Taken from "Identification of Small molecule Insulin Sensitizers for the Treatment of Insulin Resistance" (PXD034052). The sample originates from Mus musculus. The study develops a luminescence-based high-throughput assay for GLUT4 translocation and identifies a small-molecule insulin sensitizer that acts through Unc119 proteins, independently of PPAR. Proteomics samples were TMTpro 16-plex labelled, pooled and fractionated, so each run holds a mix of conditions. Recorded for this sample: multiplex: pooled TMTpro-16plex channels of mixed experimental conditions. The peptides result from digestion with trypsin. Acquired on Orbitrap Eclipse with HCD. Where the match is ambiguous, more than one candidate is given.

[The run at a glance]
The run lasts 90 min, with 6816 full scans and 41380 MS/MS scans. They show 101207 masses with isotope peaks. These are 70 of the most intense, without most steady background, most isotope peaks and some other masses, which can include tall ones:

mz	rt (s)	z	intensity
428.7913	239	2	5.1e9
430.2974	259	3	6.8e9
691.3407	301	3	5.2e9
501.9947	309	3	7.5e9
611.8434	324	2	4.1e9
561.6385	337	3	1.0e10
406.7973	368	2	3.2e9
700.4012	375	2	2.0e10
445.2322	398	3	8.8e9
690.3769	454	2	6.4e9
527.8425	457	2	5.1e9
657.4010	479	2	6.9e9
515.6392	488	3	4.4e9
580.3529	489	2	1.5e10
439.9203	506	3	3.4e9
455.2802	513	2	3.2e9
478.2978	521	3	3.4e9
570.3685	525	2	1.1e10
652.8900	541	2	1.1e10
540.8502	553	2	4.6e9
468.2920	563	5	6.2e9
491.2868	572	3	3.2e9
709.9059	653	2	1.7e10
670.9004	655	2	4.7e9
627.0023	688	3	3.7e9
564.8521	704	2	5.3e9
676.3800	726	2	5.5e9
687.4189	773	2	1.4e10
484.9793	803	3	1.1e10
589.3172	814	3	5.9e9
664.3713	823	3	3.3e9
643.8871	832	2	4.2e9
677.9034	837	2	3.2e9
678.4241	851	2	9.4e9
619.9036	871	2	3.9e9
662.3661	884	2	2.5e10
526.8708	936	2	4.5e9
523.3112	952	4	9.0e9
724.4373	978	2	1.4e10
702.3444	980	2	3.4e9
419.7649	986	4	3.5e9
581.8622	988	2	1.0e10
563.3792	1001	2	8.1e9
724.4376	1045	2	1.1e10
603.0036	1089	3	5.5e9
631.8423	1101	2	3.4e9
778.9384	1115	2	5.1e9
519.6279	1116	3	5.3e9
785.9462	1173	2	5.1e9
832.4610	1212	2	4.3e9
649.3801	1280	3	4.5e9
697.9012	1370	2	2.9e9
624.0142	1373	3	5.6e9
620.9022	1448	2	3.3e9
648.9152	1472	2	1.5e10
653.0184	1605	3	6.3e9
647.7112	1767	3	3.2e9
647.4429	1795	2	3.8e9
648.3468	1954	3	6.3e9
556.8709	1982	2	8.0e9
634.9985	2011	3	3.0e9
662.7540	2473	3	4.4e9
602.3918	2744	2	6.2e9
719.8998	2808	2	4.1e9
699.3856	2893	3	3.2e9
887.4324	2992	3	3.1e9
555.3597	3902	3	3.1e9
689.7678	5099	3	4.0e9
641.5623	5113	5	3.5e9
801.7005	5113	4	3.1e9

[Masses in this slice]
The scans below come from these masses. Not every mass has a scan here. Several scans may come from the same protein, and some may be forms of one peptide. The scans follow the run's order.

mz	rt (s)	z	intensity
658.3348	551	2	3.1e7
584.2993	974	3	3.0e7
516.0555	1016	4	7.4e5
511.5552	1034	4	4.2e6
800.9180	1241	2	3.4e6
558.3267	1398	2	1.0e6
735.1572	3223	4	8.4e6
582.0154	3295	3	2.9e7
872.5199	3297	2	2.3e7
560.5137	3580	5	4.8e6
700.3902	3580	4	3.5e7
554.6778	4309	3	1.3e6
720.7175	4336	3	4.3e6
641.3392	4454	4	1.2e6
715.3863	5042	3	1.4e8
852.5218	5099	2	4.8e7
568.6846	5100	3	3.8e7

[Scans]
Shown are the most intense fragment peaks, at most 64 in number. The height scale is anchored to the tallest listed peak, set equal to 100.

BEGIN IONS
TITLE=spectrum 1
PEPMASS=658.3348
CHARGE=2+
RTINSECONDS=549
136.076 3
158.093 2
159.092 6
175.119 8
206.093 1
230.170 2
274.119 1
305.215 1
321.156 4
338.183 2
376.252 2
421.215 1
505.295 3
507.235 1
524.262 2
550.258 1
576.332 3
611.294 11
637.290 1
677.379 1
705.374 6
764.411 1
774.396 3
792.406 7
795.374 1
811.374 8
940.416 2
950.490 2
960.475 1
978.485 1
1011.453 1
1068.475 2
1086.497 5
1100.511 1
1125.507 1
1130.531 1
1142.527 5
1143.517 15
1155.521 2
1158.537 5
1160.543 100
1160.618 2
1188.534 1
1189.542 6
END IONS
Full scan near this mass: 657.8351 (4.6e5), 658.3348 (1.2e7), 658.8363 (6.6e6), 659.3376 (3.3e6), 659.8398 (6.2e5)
Fragment ions:
y1 175.119
y2 338.183
y3 524.262
y4 611.294
y6 811.374
y7 940.416
b1 376.252
b2 505.295
b3 576.332
b4 705.374
b5 792.406
b6 978.485
y1-NH3 158.093
y2-NH3 321.156
y3-NH3 507.235
b5-H2O 774.396
b6-H2O 960.475
a4 677.379
a5 764.411
a6 950.490
immonium Y 136.076
immonium W 159.092
intact tag 305.215
Best hit: [TMTpro]-AEAESWYR
Reliability: 0.99

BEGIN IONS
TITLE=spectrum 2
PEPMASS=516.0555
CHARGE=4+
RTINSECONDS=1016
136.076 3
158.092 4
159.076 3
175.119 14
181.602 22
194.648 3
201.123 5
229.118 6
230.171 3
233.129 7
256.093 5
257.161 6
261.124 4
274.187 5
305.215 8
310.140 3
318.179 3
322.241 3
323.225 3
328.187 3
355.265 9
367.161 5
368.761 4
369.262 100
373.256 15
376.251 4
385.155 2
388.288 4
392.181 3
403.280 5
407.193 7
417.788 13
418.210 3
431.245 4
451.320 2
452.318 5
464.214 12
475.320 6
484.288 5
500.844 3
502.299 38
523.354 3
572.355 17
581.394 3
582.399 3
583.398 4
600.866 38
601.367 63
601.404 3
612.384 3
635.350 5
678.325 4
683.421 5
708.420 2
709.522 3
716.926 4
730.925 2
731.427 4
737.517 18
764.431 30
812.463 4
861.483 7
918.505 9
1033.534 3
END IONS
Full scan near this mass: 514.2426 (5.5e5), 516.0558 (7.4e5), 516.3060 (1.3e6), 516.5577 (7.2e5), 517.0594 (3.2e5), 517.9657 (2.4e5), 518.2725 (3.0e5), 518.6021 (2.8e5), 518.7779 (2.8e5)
Fragment ions:
y1 175.119
y2 274.187
y3 373.256
y4 502.299
y5 601.367
y6 764.431
y7 861.483
y7²⁺ 431.245
y8 918.505
y9 1033.534
b1 737.517
b1²⁺ 369.262
b2²⁺ 417.788
b5²⁺ 572.355
b6²⁺ 600.866
b8²⁺ 730.925
y1-NH3 158.092
y2-NH3 257.161
y4-H2O 484.288
a1 709.522
VE-CO internal 201.123
VE internal 229.118
PY-CO internal 233.129
PY internal 261.124
PPD internal 310.140
VEV internal 328.187
PPDG internal 367.161
YVE internal 392.181
PPPD internal 407.193
PPPDG internal 464.214
immonium Y 136.076
intact tag 305.215
b8²⁺ iso1 731.427
Best hit: [TMTpro]-K[TMTpro]PPPDGPYVEVVR
Reliability: 0.99

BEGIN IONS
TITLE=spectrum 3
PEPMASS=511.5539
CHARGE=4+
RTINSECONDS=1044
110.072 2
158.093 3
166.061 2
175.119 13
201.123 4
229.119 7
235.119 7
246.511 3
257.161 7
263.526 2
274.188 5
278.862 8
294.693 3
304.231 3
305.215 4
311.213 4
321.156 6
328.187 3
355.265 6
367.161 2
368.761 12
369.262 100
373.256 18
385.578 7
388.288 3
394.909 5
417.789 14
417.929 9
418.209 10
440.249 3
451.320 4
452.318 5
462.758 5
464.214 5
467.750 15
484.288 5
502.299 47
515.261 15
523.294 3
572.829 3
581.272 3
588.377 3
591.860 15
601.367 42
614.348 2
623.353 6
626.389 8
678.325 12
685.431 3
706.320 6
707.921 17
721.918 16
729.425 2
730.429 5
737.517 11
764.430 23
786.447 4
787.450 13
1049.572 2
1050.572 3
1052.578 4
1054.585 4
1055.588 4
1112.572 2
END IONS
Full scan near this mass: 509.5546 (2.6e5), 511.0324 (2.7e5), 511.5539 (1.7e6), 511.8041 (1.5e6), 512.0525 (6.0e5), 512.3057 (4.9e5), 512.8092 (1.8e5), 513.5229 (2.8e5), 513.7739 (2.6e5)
Compared with scan 2, this peptide measures about 18.01 Da lighter. Recurring here: that scan's b1²⁺, b2²⁺, y1, y2, y3, y4, y5 and y6. Moved by the same mass, divided by the ion's charge: scan 2's b6²⁺ to 591.860, b8²⁺ to 721.918.
Fragment ions:
y1 175.119
y2 274.188
y3 373.256
y4 502.299
y5 601.367
y6 764.430
y10 1112.572
b1 737.517
b1²⁺ 369.262
b2²⁺ 417.789
b6²⁺ 591.860
b8²⁺ 721.918
y1-NH3 158.093
y2-NH3 257.161
y4-H2O 484.288
VE-CO internal 201.123
VE internal 229.119
VEV internal 328.187
intact tag 305.215
Best hit: [TMTpro]-K[TMTpro]PPPD[Dehydrated]GPYVEVVR
Reliability: 0.85

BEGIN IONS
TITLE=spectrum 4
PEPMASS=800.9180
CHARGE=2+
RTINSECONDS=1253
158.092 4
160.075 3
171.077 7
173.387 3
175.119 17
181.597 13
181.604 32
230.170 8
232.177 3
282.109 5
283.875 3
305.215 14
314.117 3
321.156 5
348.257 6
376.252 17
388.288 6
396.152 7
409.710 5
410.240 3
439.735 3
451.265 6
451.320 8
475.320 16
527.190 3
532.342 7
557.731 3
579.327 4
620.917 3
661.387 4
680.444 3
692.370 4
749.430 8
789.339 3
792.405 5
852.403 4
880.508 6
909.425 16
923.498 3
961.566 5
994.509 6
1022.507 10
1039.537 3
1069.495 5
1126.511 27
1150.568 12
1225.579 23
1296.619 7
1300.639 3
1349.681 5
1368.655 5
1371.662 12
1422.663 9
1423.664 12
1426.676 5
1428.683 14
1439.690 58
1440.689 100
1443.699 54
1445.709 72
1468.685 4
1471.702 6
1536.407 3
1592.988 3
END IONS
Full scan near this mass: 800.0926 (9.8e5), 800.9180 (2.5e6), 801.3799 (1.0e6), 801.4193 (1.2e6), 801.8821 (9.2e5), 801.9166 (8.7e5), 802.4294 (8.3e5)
Fragment ions:
y1 175.119
y3 451.265
y4 579.327
y6 749.430
y8 1069.495
y9 1126.511
y10 1225.579
b1 376.252
b2 475.320
b3 532.342
b4 692.370
b5 852.403
b6 909.425
b7 1022.507
b8 1150.568
y1-NH3 158.092
y2-NH3 321.156
a1 348.257
a7 994.509
prec-NH3²⁺ 792.405
intact tag 305.215
Best hit: [TMTpro]-AVGC[Carbamidomethyl]C[Carbamidomethyl]GLQLYR
Reliability: 0.99

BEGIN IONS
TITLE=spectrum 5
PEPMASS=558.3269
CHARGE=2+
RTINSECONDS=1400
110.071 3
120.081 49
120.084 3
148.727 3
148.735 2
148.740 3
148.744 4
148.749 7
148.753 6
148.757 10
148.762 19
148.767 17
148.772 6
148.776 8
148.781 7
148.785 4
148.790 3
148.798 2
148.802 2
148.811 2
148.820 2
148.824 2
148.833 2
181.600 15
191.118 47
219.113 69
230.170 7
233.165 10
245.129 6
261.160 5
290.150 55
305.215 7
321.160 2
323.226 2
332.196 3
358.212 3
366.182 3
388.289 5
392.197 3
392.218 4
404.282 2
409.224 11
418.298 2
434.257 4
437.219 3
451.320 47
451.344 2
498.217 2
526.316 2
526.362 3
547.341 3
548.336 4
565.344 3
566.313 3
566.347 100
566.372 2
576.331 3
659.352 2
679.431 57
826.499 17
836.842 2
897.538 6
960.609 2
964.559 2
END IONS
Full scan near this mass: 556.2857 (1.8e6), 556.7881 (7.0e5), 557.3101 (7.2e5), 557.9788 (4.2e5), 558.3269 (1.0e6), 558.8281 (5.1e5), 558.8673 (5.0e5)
Fragment ions:
y1 451.320
y2 566.347
y3 679.431
y4 826.499
y5 897.538
b2 219.113
b3 290.150
b4 437.219
y2-H2O 548.336
a2 191.118
a4 409.224
FI-CO internal 233.165
FI internal 261.160
AFI internal 332.196
immonium F 120.081
intact tag 305.215
Best hit: FAAFIDK[TMTpro]
Reliability: 0.95

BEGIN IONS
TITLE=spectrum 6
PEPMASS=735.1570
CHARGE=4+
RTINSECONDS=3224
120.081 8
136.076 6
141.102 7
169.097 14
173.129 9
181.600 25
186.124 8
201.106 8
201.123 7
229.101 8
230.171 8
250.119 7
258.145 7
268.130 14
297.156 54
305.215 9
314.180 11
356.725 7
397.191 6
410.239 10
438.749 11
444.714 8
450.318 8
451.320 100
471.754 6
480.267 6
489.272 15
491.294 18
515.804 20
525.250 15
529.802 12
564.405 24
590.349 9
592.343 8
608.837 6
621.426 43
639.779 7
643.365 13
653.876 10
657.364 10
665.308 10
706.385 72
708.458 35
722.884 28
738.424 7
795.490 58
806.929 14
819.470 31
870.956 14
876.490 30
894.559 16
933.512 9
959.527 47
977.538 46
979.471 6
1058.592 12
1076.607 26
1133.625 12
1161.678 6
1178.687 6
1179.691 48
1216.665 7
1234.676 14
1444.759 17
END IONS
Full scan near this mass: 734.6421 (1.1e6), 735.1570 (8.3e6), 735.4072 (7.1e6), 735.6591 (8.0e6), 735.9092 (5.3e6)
Fragment ions:
y1 451.320
y2 564.405
y3 621.426
y4 708.458
y5 795.490
y6 894.559
y9 1179.691
y9²⁺ 590.349
y12²⁺ 738.424
b1 491.294
b2 592.343
b3 706.385
b4 819.470
b5 876.490
b6 977.538
b7 1076.607
b8 1133.625
b9 1234.676
y9-H2O 1161.678
b6-H2O 959.527
b7-H2O 1058.592
b9-H2O 1216.665
b11-H2O 1444.759
PA-CO internal 141.102
PA internal 169.097
TV-CO internal 173.129
PM-CO internal 201.106
TV internal 201.123
PM internal 229.101
GTV internal 258.145
PAQ internal 297.156
PMPA internal 397.191
PMPAQ internal 525.250
intact tag 305.215
Best hit: [TMTpro]-WTNLGTVGTPMPAQPSTVSSGLK[TMTpro]
Reliability: 0.99

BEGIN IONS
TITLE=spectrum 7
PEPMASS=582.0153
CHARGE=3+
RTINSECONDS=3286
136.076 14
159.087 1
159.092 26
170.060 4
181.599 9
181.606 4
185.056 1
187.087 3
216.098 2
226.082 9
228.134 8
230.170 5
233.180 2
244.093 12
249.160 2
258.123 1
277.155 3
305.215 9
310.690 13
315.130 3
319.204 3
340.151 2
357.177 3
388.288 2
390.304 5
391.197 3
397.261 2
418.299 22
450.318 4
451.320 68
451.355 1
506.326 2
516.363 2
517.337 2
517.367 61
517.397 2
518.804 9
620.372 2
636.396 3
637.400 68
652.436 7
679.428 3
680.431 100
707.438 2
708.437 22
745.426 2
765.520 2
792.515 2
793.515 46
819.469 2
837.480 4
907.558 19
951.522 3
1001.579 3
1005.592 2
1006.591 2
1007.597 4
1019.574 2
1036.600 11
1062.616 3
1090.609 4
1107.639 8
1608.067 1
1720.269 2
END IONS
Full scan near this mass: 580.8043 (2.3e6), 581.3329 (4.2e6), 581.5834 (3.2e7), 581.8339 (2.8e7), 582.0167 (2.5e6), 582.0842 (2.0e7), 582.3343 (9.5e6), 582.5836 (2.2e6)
Fragment ions:
y1 451.320
y2 637.400
y2²⁺ 319.204
y3 708.437
y4 837.480
y5 951.522
b1 418.299
b2 517.367
b3 680.431
b4 793.515
b5 907.558
b6 1036.600
b7 1107.639
y2-NH3 620.372
y2-NH3²⁺ 310.690
y4-H2O 819.469
b6-NH3 1019.574
b7-NH3 1090.609
a1 390.304
a3 652.436
a4 765.520
NE-CO internal 216.098
NE-H2O internal 226.082
LN internal 228.134
NE internal 244.093
YL-CO internal 249.160
AW internal 258.123
YL internal 277.155
NEA internal 315.130
LNE internal 357.177
YLN internal 391.197
immonium Y 136.076
immonium W 159.092
intact tag 305.215
Best hit: [TMTpro]-LVYLNEAWK[TMTpro]
Reliability: 0.99

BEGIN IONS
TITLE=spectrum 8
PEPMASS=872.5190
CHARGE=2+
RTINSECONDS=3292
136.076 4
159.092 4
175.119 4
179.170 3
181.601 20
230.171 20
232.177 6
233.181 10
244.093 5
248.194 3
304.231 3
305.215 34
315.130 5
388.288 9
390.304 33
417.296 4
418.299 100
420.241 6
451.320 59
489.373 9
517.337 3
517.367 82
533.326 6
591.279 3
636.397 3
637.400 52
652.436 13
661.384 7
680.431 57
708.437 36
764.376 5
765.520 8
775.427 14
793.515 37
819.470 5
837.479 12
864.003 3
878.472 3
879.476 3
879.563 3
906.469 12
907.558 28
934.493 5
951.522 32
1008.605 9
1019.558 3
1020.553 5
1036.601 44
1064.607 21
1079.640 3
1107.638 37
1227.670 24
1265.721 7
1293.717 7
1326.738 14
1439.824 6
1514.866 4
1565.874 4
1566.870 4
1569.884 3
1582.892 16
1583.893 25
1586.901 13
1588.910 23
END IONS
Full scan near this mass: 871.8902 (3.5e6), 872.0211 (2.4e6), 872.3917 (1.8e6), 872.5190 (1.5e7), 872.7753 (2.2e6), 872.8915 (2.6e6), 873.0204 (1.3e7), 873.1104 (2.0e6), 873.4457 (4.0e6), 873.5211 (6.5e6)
Same neutral mass as scan 7, in a different charge state and at about the same time. Recurring here: that scan's b5, b6, b7, y1, y2, y3, y4 and y5.
Fragment ions:
y1 451.320
y2 637.400
y3 708.437
y4 837.479
y5 951.522
y6 1064.607
y7 1227.670
y8 1326.738
b1 418.299
b2 517.367
b3 680.431
b4 793.515
b5 907.558
b6 1036.601
b7 1107.638
b8 1293.717
y4-H2O 819.470
y5-NH3 934.493
a1 390.304
a2 489.373
a3 652.436
a4 765.520
a5 879.563
a6 1008.605
a7 1079.640
a8 1265.721
prec-NH3²⁺ 864.003
NE internal 244.093
NEA internal 315.130
immonium Y 136.076
immonium W 159.092
intact tag 305.215
Best hit: [TMTpro]-LVYLNEAWK[TMTpro]
Reliability: 0.99

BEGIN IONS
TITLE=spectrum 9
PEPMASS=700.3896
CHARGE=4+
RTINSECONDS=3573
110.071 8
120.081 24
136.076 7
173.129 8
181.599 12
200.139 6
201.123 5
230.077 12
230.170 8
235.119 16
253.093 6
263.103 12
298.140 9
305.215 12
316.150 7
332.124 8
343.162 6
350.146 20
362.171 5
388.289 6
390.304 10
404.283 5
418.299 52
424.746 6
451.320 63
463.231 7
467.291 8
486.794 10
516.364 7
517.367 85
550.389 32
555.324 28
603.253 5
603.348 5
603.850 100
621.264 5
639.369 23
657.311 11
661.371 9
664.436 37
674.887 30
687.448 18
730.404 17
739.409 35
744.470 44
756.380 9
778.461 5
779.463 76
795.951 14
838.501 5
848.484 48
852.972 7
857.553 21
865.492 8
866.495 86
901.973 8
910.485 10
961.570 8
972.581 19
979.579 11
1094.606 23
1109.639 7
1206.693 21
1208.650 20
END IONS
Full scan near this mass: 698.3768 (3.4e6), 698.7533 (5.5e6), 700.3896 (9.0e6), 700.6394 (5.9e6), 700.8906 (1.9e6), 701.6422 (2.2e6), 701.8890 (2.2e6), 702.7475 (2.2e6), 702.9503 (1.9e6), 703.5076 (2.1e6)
Fragment ions:
y1 451.320
y2 550.389
y3 687.448
y4 744.470
y5 857.553
y6 972.581
y6²⁺ 486.794
y7 1109.639
y7²⁺ 555.324
y8 1206.693
y8²⁺ 603.850
y9²⁺ 639.369
y10²⁺ 674.887
y11²⁺ 739.409
y12²⁺ 795.951
y13²⁺ 852.972
y14²⁺ 910.485
b1 418.299
b2 517.367
b3 664.436
b4 779.463
b5 866.495
b6 979.579
b7 1094.606
b8 1208.650
y11-H2O²⁺ 730.404
y14-NH3²⁺ 901.973
b5-H2O 848.484
b6-H2O 961.570
a1 390.304
a5 838.501
SI-CO internal 173.129
SI internal 201.123
DN internal 230.077
PH internal 235.119
HD internal 253.093
FD internal 263.103
DSI-H2O internal 298.140
DSI internal 316.150
IDN internal 343.162
PHD internal 350.146
VFD internal 362.171
PHDI internal 463.231
PHDIGH internal 657.311
immonium H 110.071
immonium F 120.081
intact tag 305.215
Best hit: [TMTpro]-IVFDSIDNLEAAPHDIGHVK[TMTpro]
Reliability: 0.99

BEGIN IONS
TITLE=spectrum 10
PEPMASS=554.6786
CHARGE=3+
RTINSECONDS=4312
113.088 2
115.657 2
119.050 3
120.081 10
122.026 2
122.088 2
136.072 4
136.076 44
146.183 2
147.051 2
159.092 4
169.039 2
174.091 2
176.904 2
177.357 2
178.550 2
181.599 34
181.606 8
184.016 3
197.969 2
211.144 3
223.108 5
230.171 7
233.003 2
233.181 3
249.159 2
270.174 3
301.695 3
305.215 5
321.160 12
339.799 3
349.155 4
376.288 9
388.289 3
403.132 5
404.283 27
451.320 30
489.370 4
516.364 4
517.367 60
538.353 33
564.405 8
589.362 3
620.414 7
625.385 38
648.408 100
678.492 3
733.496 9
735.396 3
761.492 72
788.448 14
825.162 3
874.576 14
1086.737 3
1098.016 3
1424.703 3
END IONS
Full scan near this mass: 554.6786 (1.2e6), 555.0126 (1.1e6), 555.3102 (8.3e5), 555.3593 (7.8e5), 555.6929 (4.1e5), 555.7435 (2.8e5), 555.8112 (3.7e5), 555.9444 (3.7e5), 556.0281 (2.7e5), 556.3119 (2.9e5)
Fragment ions:
y1 451.320
y2 538.353
y3 625.385
y4 788.448
b1 404.283
b2 517.367
b3 648.408
b4 761.492
b5 874.576
a1 376.288
a2 489.370
a3 620.414
a4 733.496
immonium Y 136.076
intact tag 305.215
Best hit: [TMTpro]-VLMLLYSSK[TMTpro]
Reliability: 0.99

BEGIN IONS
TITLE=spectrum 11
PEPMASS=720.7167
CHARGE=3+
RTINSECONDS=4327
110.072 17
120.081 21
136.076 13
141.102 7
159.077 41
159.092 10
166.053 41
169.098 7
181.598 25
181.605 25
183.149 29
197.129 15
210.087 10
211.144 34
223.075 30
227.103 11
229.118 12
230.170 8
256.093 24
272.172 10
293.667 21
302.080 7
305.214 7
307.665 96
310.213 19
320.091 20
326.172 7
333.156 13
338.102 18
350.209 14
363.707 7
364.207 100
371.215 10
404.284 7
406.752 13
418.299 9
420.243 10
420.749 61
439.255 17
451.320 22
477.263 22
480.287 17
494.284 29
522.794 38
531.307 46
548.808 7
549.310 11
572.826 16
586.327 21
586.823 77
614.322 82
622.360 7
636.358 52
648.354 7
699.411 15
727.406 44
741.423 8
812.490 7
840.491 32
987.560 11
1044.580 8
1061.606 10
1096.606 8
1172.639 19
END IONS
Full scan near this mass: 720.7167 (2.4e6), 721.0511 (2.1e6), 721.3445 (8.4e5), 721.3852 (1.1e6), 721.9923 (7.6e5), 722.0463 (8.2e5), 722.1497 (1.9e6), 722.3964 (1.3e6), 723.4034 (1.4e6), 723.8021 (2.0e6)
Fragment ions:
y1 166.053
y2 223.075
y3 338.102
b1 420.243
b2 477.263
b3 614.322
b3²⁺ 307.665
b4 727.406
b4²⁺ 364.207
b5 840.491
b5²⁺ 420.749
b6 987.560
b6²⁺ 494.284
b7 1044.580
b7²⁺ 522.794
b8 1172.639
b8²⁺ 586.823
b9²⁺ 636.358
b11²⁺ 741.423
y2-CH4SO 159.077
y3-H2O 320.091
a3 586.327
a4 699.411
a5 812.490
PL-CO internal 183.149
VP internal 197.129
PL internal 211.144
VE internal 229.118
VPL internal 310.213
FGQ internal 333.156
PLVE internal 439.255
immonium H 110.072
immonium F 120.081
intact tag 305.214
Best hit: [TMTpro]-DGHLLFGQVPLVEIDGM[Oxidation]
Reliability: 0.99

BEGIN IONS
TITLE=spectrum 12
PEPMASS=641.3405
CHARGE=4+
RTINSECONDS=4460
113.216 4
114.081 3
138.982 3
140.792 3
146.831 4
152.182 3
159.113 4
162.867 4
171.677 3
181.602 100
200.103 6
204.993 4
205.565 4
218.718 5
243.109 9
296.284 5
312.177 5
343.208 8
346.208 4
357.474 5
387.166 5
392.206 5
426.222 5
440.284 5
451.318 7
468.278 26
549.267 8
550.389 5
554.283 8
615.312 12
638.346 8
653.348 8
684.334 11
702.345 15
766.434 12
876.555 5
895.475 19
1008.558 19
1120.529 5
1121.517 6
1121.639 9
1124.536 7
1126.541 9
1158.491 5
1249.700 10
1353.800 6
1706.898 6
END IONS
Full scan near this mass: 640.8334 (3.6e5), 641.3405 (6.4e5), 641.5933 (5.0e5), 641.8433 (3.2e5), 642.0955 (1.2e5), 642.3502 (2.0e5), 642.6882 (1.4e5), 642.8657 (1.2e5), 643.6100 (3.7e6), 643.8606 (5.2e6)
Fragment ions:
y2 312.177
y3 426.222
y4 554.283
y5 653.348
y6 766.434
y7 895.475
y8 1008.558
y9 1121.639
y10 1249.700
b1 468.278
b2 615.312
b3 702.345
b3-CH4SO 638.346
b3-H2O 684.334
a1 440.284
Best hit: [TMTpro]-YM[Oxidation]SVNQAAQQLLEIVQNHR
Reliability: 0.99

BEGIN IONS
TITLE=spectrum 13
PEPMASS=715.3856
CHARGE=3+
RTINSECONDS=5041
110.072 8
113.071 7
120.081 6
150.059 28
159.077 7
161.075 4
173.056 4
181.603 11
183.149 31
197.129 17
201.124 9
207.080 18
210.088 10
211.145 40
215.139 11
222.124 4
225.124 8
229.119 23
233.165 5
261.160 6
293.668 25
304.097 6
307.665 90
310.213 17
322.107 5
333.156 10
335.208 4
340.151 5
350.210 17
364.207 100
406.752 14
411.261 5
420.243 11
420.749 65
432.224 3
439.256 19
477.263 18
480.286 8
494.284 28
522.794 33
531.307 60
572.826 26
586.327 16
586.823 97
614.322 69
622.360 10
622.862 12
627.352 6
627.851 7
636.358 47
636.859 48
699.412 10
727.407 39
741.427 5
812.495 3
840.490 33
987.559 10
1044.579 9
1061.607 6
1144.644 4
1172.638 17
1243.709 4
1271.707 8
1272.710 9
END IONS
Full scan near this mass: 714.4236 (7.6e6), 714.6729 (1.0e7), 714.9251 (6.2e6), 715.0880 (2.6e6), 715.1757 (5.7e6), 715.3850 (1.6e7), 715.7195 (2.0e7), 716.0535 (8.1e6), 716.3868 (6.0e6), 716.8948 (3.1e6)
Against scan 11, this peptide measures about 15.99 Da lighter. Recurring here: that scan's b6, b6²⁺, b7, b7²⁺, b8, b8²⁺, b9²⁺ and b11²⁺. Shifted by that mass: that scan's y1 to 150.059, y2 to 207.080, y3 to 322.107.
Fragment ions:
y1 150.059
y2 207.080
y3 322.107
b1 420.243
b2 477.263
b3 614.322
b3²⁺ 307.665
b4 727.407
b4²⁺ 364.207
b5 840.490
b5²⁺ 420.749
b6 987.559
b6²⁺ 494.284
b7 1044.579
b7²⁺ 522.794
b8 1172.638
b8²⁺ 586.823
b9 1271.707
b9²⁺ 636.358
b11²⁺ 741.427
y3-H2O 304.097
b9-H2O²⁺ 627.352
b9-NH3²⁺ 627.851
a3 586.327
a4 699.412
a5 812.495
a8 1144.644
a9 1243.709
DG internal 173.056
PL-CO internal 183.149
VP internal 197.129
VE-CO internal 201.124
PL internal 211.145
VE internal 229.119
LF-CO internal 233.165
LF internal 261.160
VPL internal 310.213
FGQ internal 333.156
FGQV internal 432.224
PLVE internal 439.256
immonium H 110.072
immonium F 120.081
b9²⁺ iso1 636.859
b9 iso1 1272.710
Best hit: [TMTpro]-DGHLLFGQVPLVEIDGM
Reliability: 0.99

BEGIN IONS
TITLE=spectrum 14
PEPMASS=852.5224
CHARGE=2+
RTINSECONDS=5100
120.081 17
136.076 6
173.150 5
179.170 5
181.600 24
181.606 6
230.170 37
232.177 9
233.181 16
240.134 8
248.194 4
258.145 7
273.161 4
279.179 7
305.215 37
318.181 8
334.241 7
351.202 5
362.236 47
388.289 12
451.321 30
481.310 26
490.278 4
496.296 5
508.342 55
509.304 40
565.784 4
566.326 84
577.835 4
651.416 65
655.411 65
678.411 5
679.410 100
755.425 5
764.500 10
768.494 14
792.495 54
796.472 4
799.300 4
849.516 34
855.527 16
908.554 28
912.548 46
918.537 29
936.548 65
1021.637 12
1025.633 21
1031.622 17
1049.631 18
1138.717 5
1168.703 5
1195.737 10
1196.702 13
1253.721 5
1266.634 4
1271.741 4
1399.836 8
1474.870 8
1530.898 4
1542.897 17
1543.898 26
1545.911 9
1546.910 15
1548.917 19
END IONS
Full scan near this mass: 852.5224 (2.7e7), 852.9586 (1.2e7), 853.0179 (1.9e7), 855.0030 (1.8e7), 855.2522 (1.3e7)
Fragment ions:
y1 451.321
y2 508.342
y3 655.411
y4 768.494
y5 855.527
y6 912.548
y7 1025.633
y8 1138.717
y9 1195.737
b1 362.236
b2 509.304
b3 566.326
b4 679.410
b5 792.495
b6 849.516
b7 936.548
b8 1049.631
b9 1196.702
b10 1253.721
b7-H2O 918.537
b8-H2O 1031.622
a1 334.241
a2 481.310
a4 651.416
a5 764.500
a7 908.554
a8 1021.637
a9 1168.703
LGS-H2O internal 240.134
LGS internal 258.145
FGL internal 318.181
immonium F 120.081
intact tag 305.215
Best hit: [TMTpro]-GFGLLGSIFGK[TMTpro]
Reliability: 0.99

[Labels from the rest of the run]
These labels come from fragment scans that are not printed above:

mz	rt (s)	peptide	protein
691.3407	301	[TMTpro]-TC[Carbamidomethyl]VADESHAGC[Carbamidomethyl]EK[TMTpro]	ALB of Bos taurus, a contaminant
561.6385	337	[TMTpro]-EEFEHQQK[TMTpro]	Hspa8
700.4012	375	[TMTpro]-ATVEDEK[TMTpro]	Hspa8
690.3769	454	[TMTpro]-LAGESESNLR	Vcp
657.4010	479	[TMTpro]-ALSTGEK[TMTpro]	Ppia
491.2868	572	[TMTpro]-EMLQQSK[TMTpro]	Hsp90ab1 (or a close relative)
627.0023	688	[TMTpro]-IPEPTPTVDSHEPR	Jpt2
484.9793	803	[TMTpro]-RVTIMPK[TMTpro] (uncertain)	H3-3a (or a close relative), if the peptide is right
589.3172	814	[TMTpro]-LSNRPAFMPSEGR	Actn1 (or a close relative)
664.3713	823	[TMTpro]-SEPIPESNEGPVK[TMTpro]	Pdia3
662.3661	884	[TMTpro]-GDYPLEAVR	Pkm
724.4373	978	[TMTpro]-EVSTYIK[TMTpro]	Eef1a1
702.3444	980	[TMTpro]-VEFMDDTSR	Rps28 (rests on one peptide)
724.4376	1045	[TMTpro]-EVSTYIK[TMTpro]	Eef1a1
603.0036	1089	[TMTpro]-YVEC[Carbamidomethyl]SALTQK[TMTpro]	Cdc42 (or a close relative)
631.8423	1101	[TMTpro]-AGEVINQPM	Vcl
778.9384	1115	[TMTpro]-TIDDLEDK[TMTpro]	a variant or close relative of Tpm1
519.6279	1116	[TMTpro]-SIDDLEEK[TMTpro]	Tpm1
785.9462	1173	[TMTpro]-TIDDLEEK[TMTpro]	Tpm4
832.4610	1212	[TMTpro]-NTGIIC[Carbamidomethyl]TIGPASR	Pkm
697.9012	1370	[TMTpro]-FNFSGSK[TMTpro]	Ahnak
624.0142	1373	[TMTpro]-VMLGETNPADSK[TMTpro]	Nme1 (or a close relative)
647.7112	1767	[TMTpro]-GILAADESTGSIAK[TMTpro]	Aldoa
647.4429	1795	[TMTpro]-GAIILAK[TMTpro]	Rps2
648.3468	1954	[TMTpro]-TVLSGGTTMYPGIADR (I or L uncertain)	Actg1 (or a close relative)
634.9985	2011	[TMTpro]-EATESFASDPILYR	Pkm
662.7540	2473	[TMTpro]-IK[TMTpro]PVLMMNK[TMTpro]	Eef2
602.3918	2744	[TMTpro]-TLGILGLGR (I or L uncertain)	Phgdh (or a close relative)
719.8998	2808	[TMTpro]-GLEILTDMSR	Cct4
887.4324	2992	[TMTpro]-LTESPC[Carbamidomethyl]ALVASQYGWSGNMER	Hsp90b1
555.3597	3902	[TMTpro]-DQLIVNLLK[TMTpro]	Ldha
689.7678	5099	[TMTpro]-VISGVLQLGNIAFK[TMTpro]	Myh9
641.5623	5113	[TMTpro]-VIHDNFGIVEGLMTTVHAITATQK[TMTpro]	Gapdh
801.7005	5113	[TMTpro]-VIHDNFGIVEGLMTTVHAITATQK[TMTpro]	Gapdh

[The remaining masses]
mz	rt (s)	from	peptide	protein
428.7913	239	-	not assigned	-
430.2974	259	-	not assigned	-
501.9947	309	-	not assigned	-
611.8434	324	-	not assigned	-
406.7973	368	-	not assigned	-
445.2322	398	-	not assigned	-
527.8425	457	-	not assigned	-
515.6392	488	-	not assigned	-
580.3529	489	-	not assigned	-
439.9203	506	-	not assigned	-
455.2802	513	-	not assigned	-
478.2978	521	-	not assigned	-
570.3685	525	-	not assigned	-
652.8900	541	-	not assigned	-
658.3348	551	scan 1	[TMTpro]-AEAESWYR	Krt85 (or a close relative), a contaminant
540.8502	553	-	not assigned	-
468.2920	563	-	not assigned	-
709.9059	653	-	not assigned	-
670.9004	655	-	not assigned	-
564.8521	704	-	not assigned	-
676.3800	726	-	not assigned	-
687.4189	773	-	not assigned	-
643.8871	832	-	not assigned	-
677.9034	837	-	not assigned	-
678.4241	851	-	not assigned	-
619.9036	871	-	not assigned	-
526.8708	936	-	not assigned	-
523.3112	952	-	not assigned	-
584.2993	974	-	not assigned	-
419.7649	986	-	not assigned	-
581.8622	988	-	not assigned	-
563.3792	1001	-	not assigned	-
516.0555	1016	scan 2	[TMTpro]-K[TMTpro]PPPDGPYVEVVR	Gsta4
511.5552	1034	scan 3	[TMTpro]-K[TMTpro]PPPD[Dehydrated]GPYVEVVR	Gsta4
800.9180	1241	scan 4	[TMTpro]-AVGC[Carbamidomethyl]C[Carbamidomethyl]GLQLYR	Dph5
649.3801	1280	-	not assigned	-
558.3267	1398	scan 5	FAAFIDK[TMTpro]	Krt85 (or a close relative), a contaminant
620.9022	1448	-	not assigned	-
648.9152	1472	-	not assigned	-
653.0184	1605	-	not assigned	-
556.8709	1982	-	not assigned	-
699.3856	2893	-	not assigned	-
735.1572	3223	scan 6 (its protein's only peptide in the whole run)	[TMTpro]-WTNLGTVGTPMPAQPSTVSSGLK[TMTpro]	Apbb1ip (rests on one peptide)
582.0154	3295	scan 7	[TMTpro]-LVYLNEAWK[TMTpro]	Vkorc1l1
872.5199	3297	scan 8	[TMTpro]-LVYLNEAWK[TMTpro]	Vkorc1l1
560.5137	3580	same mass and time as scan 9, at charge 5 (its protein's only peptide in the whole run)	[TMTpro]-IVFDSIDNLEAAPHDIGHVK[TMTpro]	Nagk (rests on one peptide)
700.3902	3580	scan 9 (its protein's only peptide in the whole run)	[TMTpro]-IVFDSIDNLEAAPHDIGHVK[TMTpro]	Nagk (rests on one peptide)
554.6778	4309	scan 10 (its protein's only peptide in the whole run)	[TMTpro]-VLMLLYSSK[TMTpro]	Med25 (or a close relative) (rests on one peptide)
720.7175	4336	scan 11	[TMTpro]-DGHLLFGQVPLVEIDGM[Oxidation]	Gsta4
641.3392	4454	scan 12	[TMTpro]-YM[Oxidation]SVNQAAQQLLEIVQNHR	Dph5
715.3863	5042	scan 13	[TMTpro]-DGHLLFGQVPLVEIDGM	Gsta4
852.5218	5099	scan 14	[TMTpro]-GFGLLGSIFGK[TMTpro]	Vkorc1l1
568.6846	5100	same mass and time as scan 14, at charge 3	[TMTpro]-GFGLLGSIFGK[TMTpro]	Vkorc1l1

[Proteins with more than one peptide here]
- Scans 1 and 5: 2 peptides of Keratin, type II cuticular Hb5 (Krt85, Q9Z2T6), a common contaminant. These scans cover residues 134-140 and 308-315 of its 507 residues. Each could also come from a close relative.
- Scans 2, 3, 11 and 13: 2 peptides of Glutathione S-transferase A4 (Gsta4, P24472). These scans cover residues 47-63 and 205-217 of its 222 residues.
- Scans 4 and 12: 2 peptides of Diphthine methyl ester synthase (Dph5, Q9CWQ0). These scans cover residues 116-126 and 187-205 of its 281 residues.
- Scans 7, 8 and 14: 2 peptides of Vitamin K epoxide reductase complex subunit 1-like protein 1 (Vkorc1l1, Q6TEK5). These scans cover residues 69-79 and 160-168 of its 176 residues.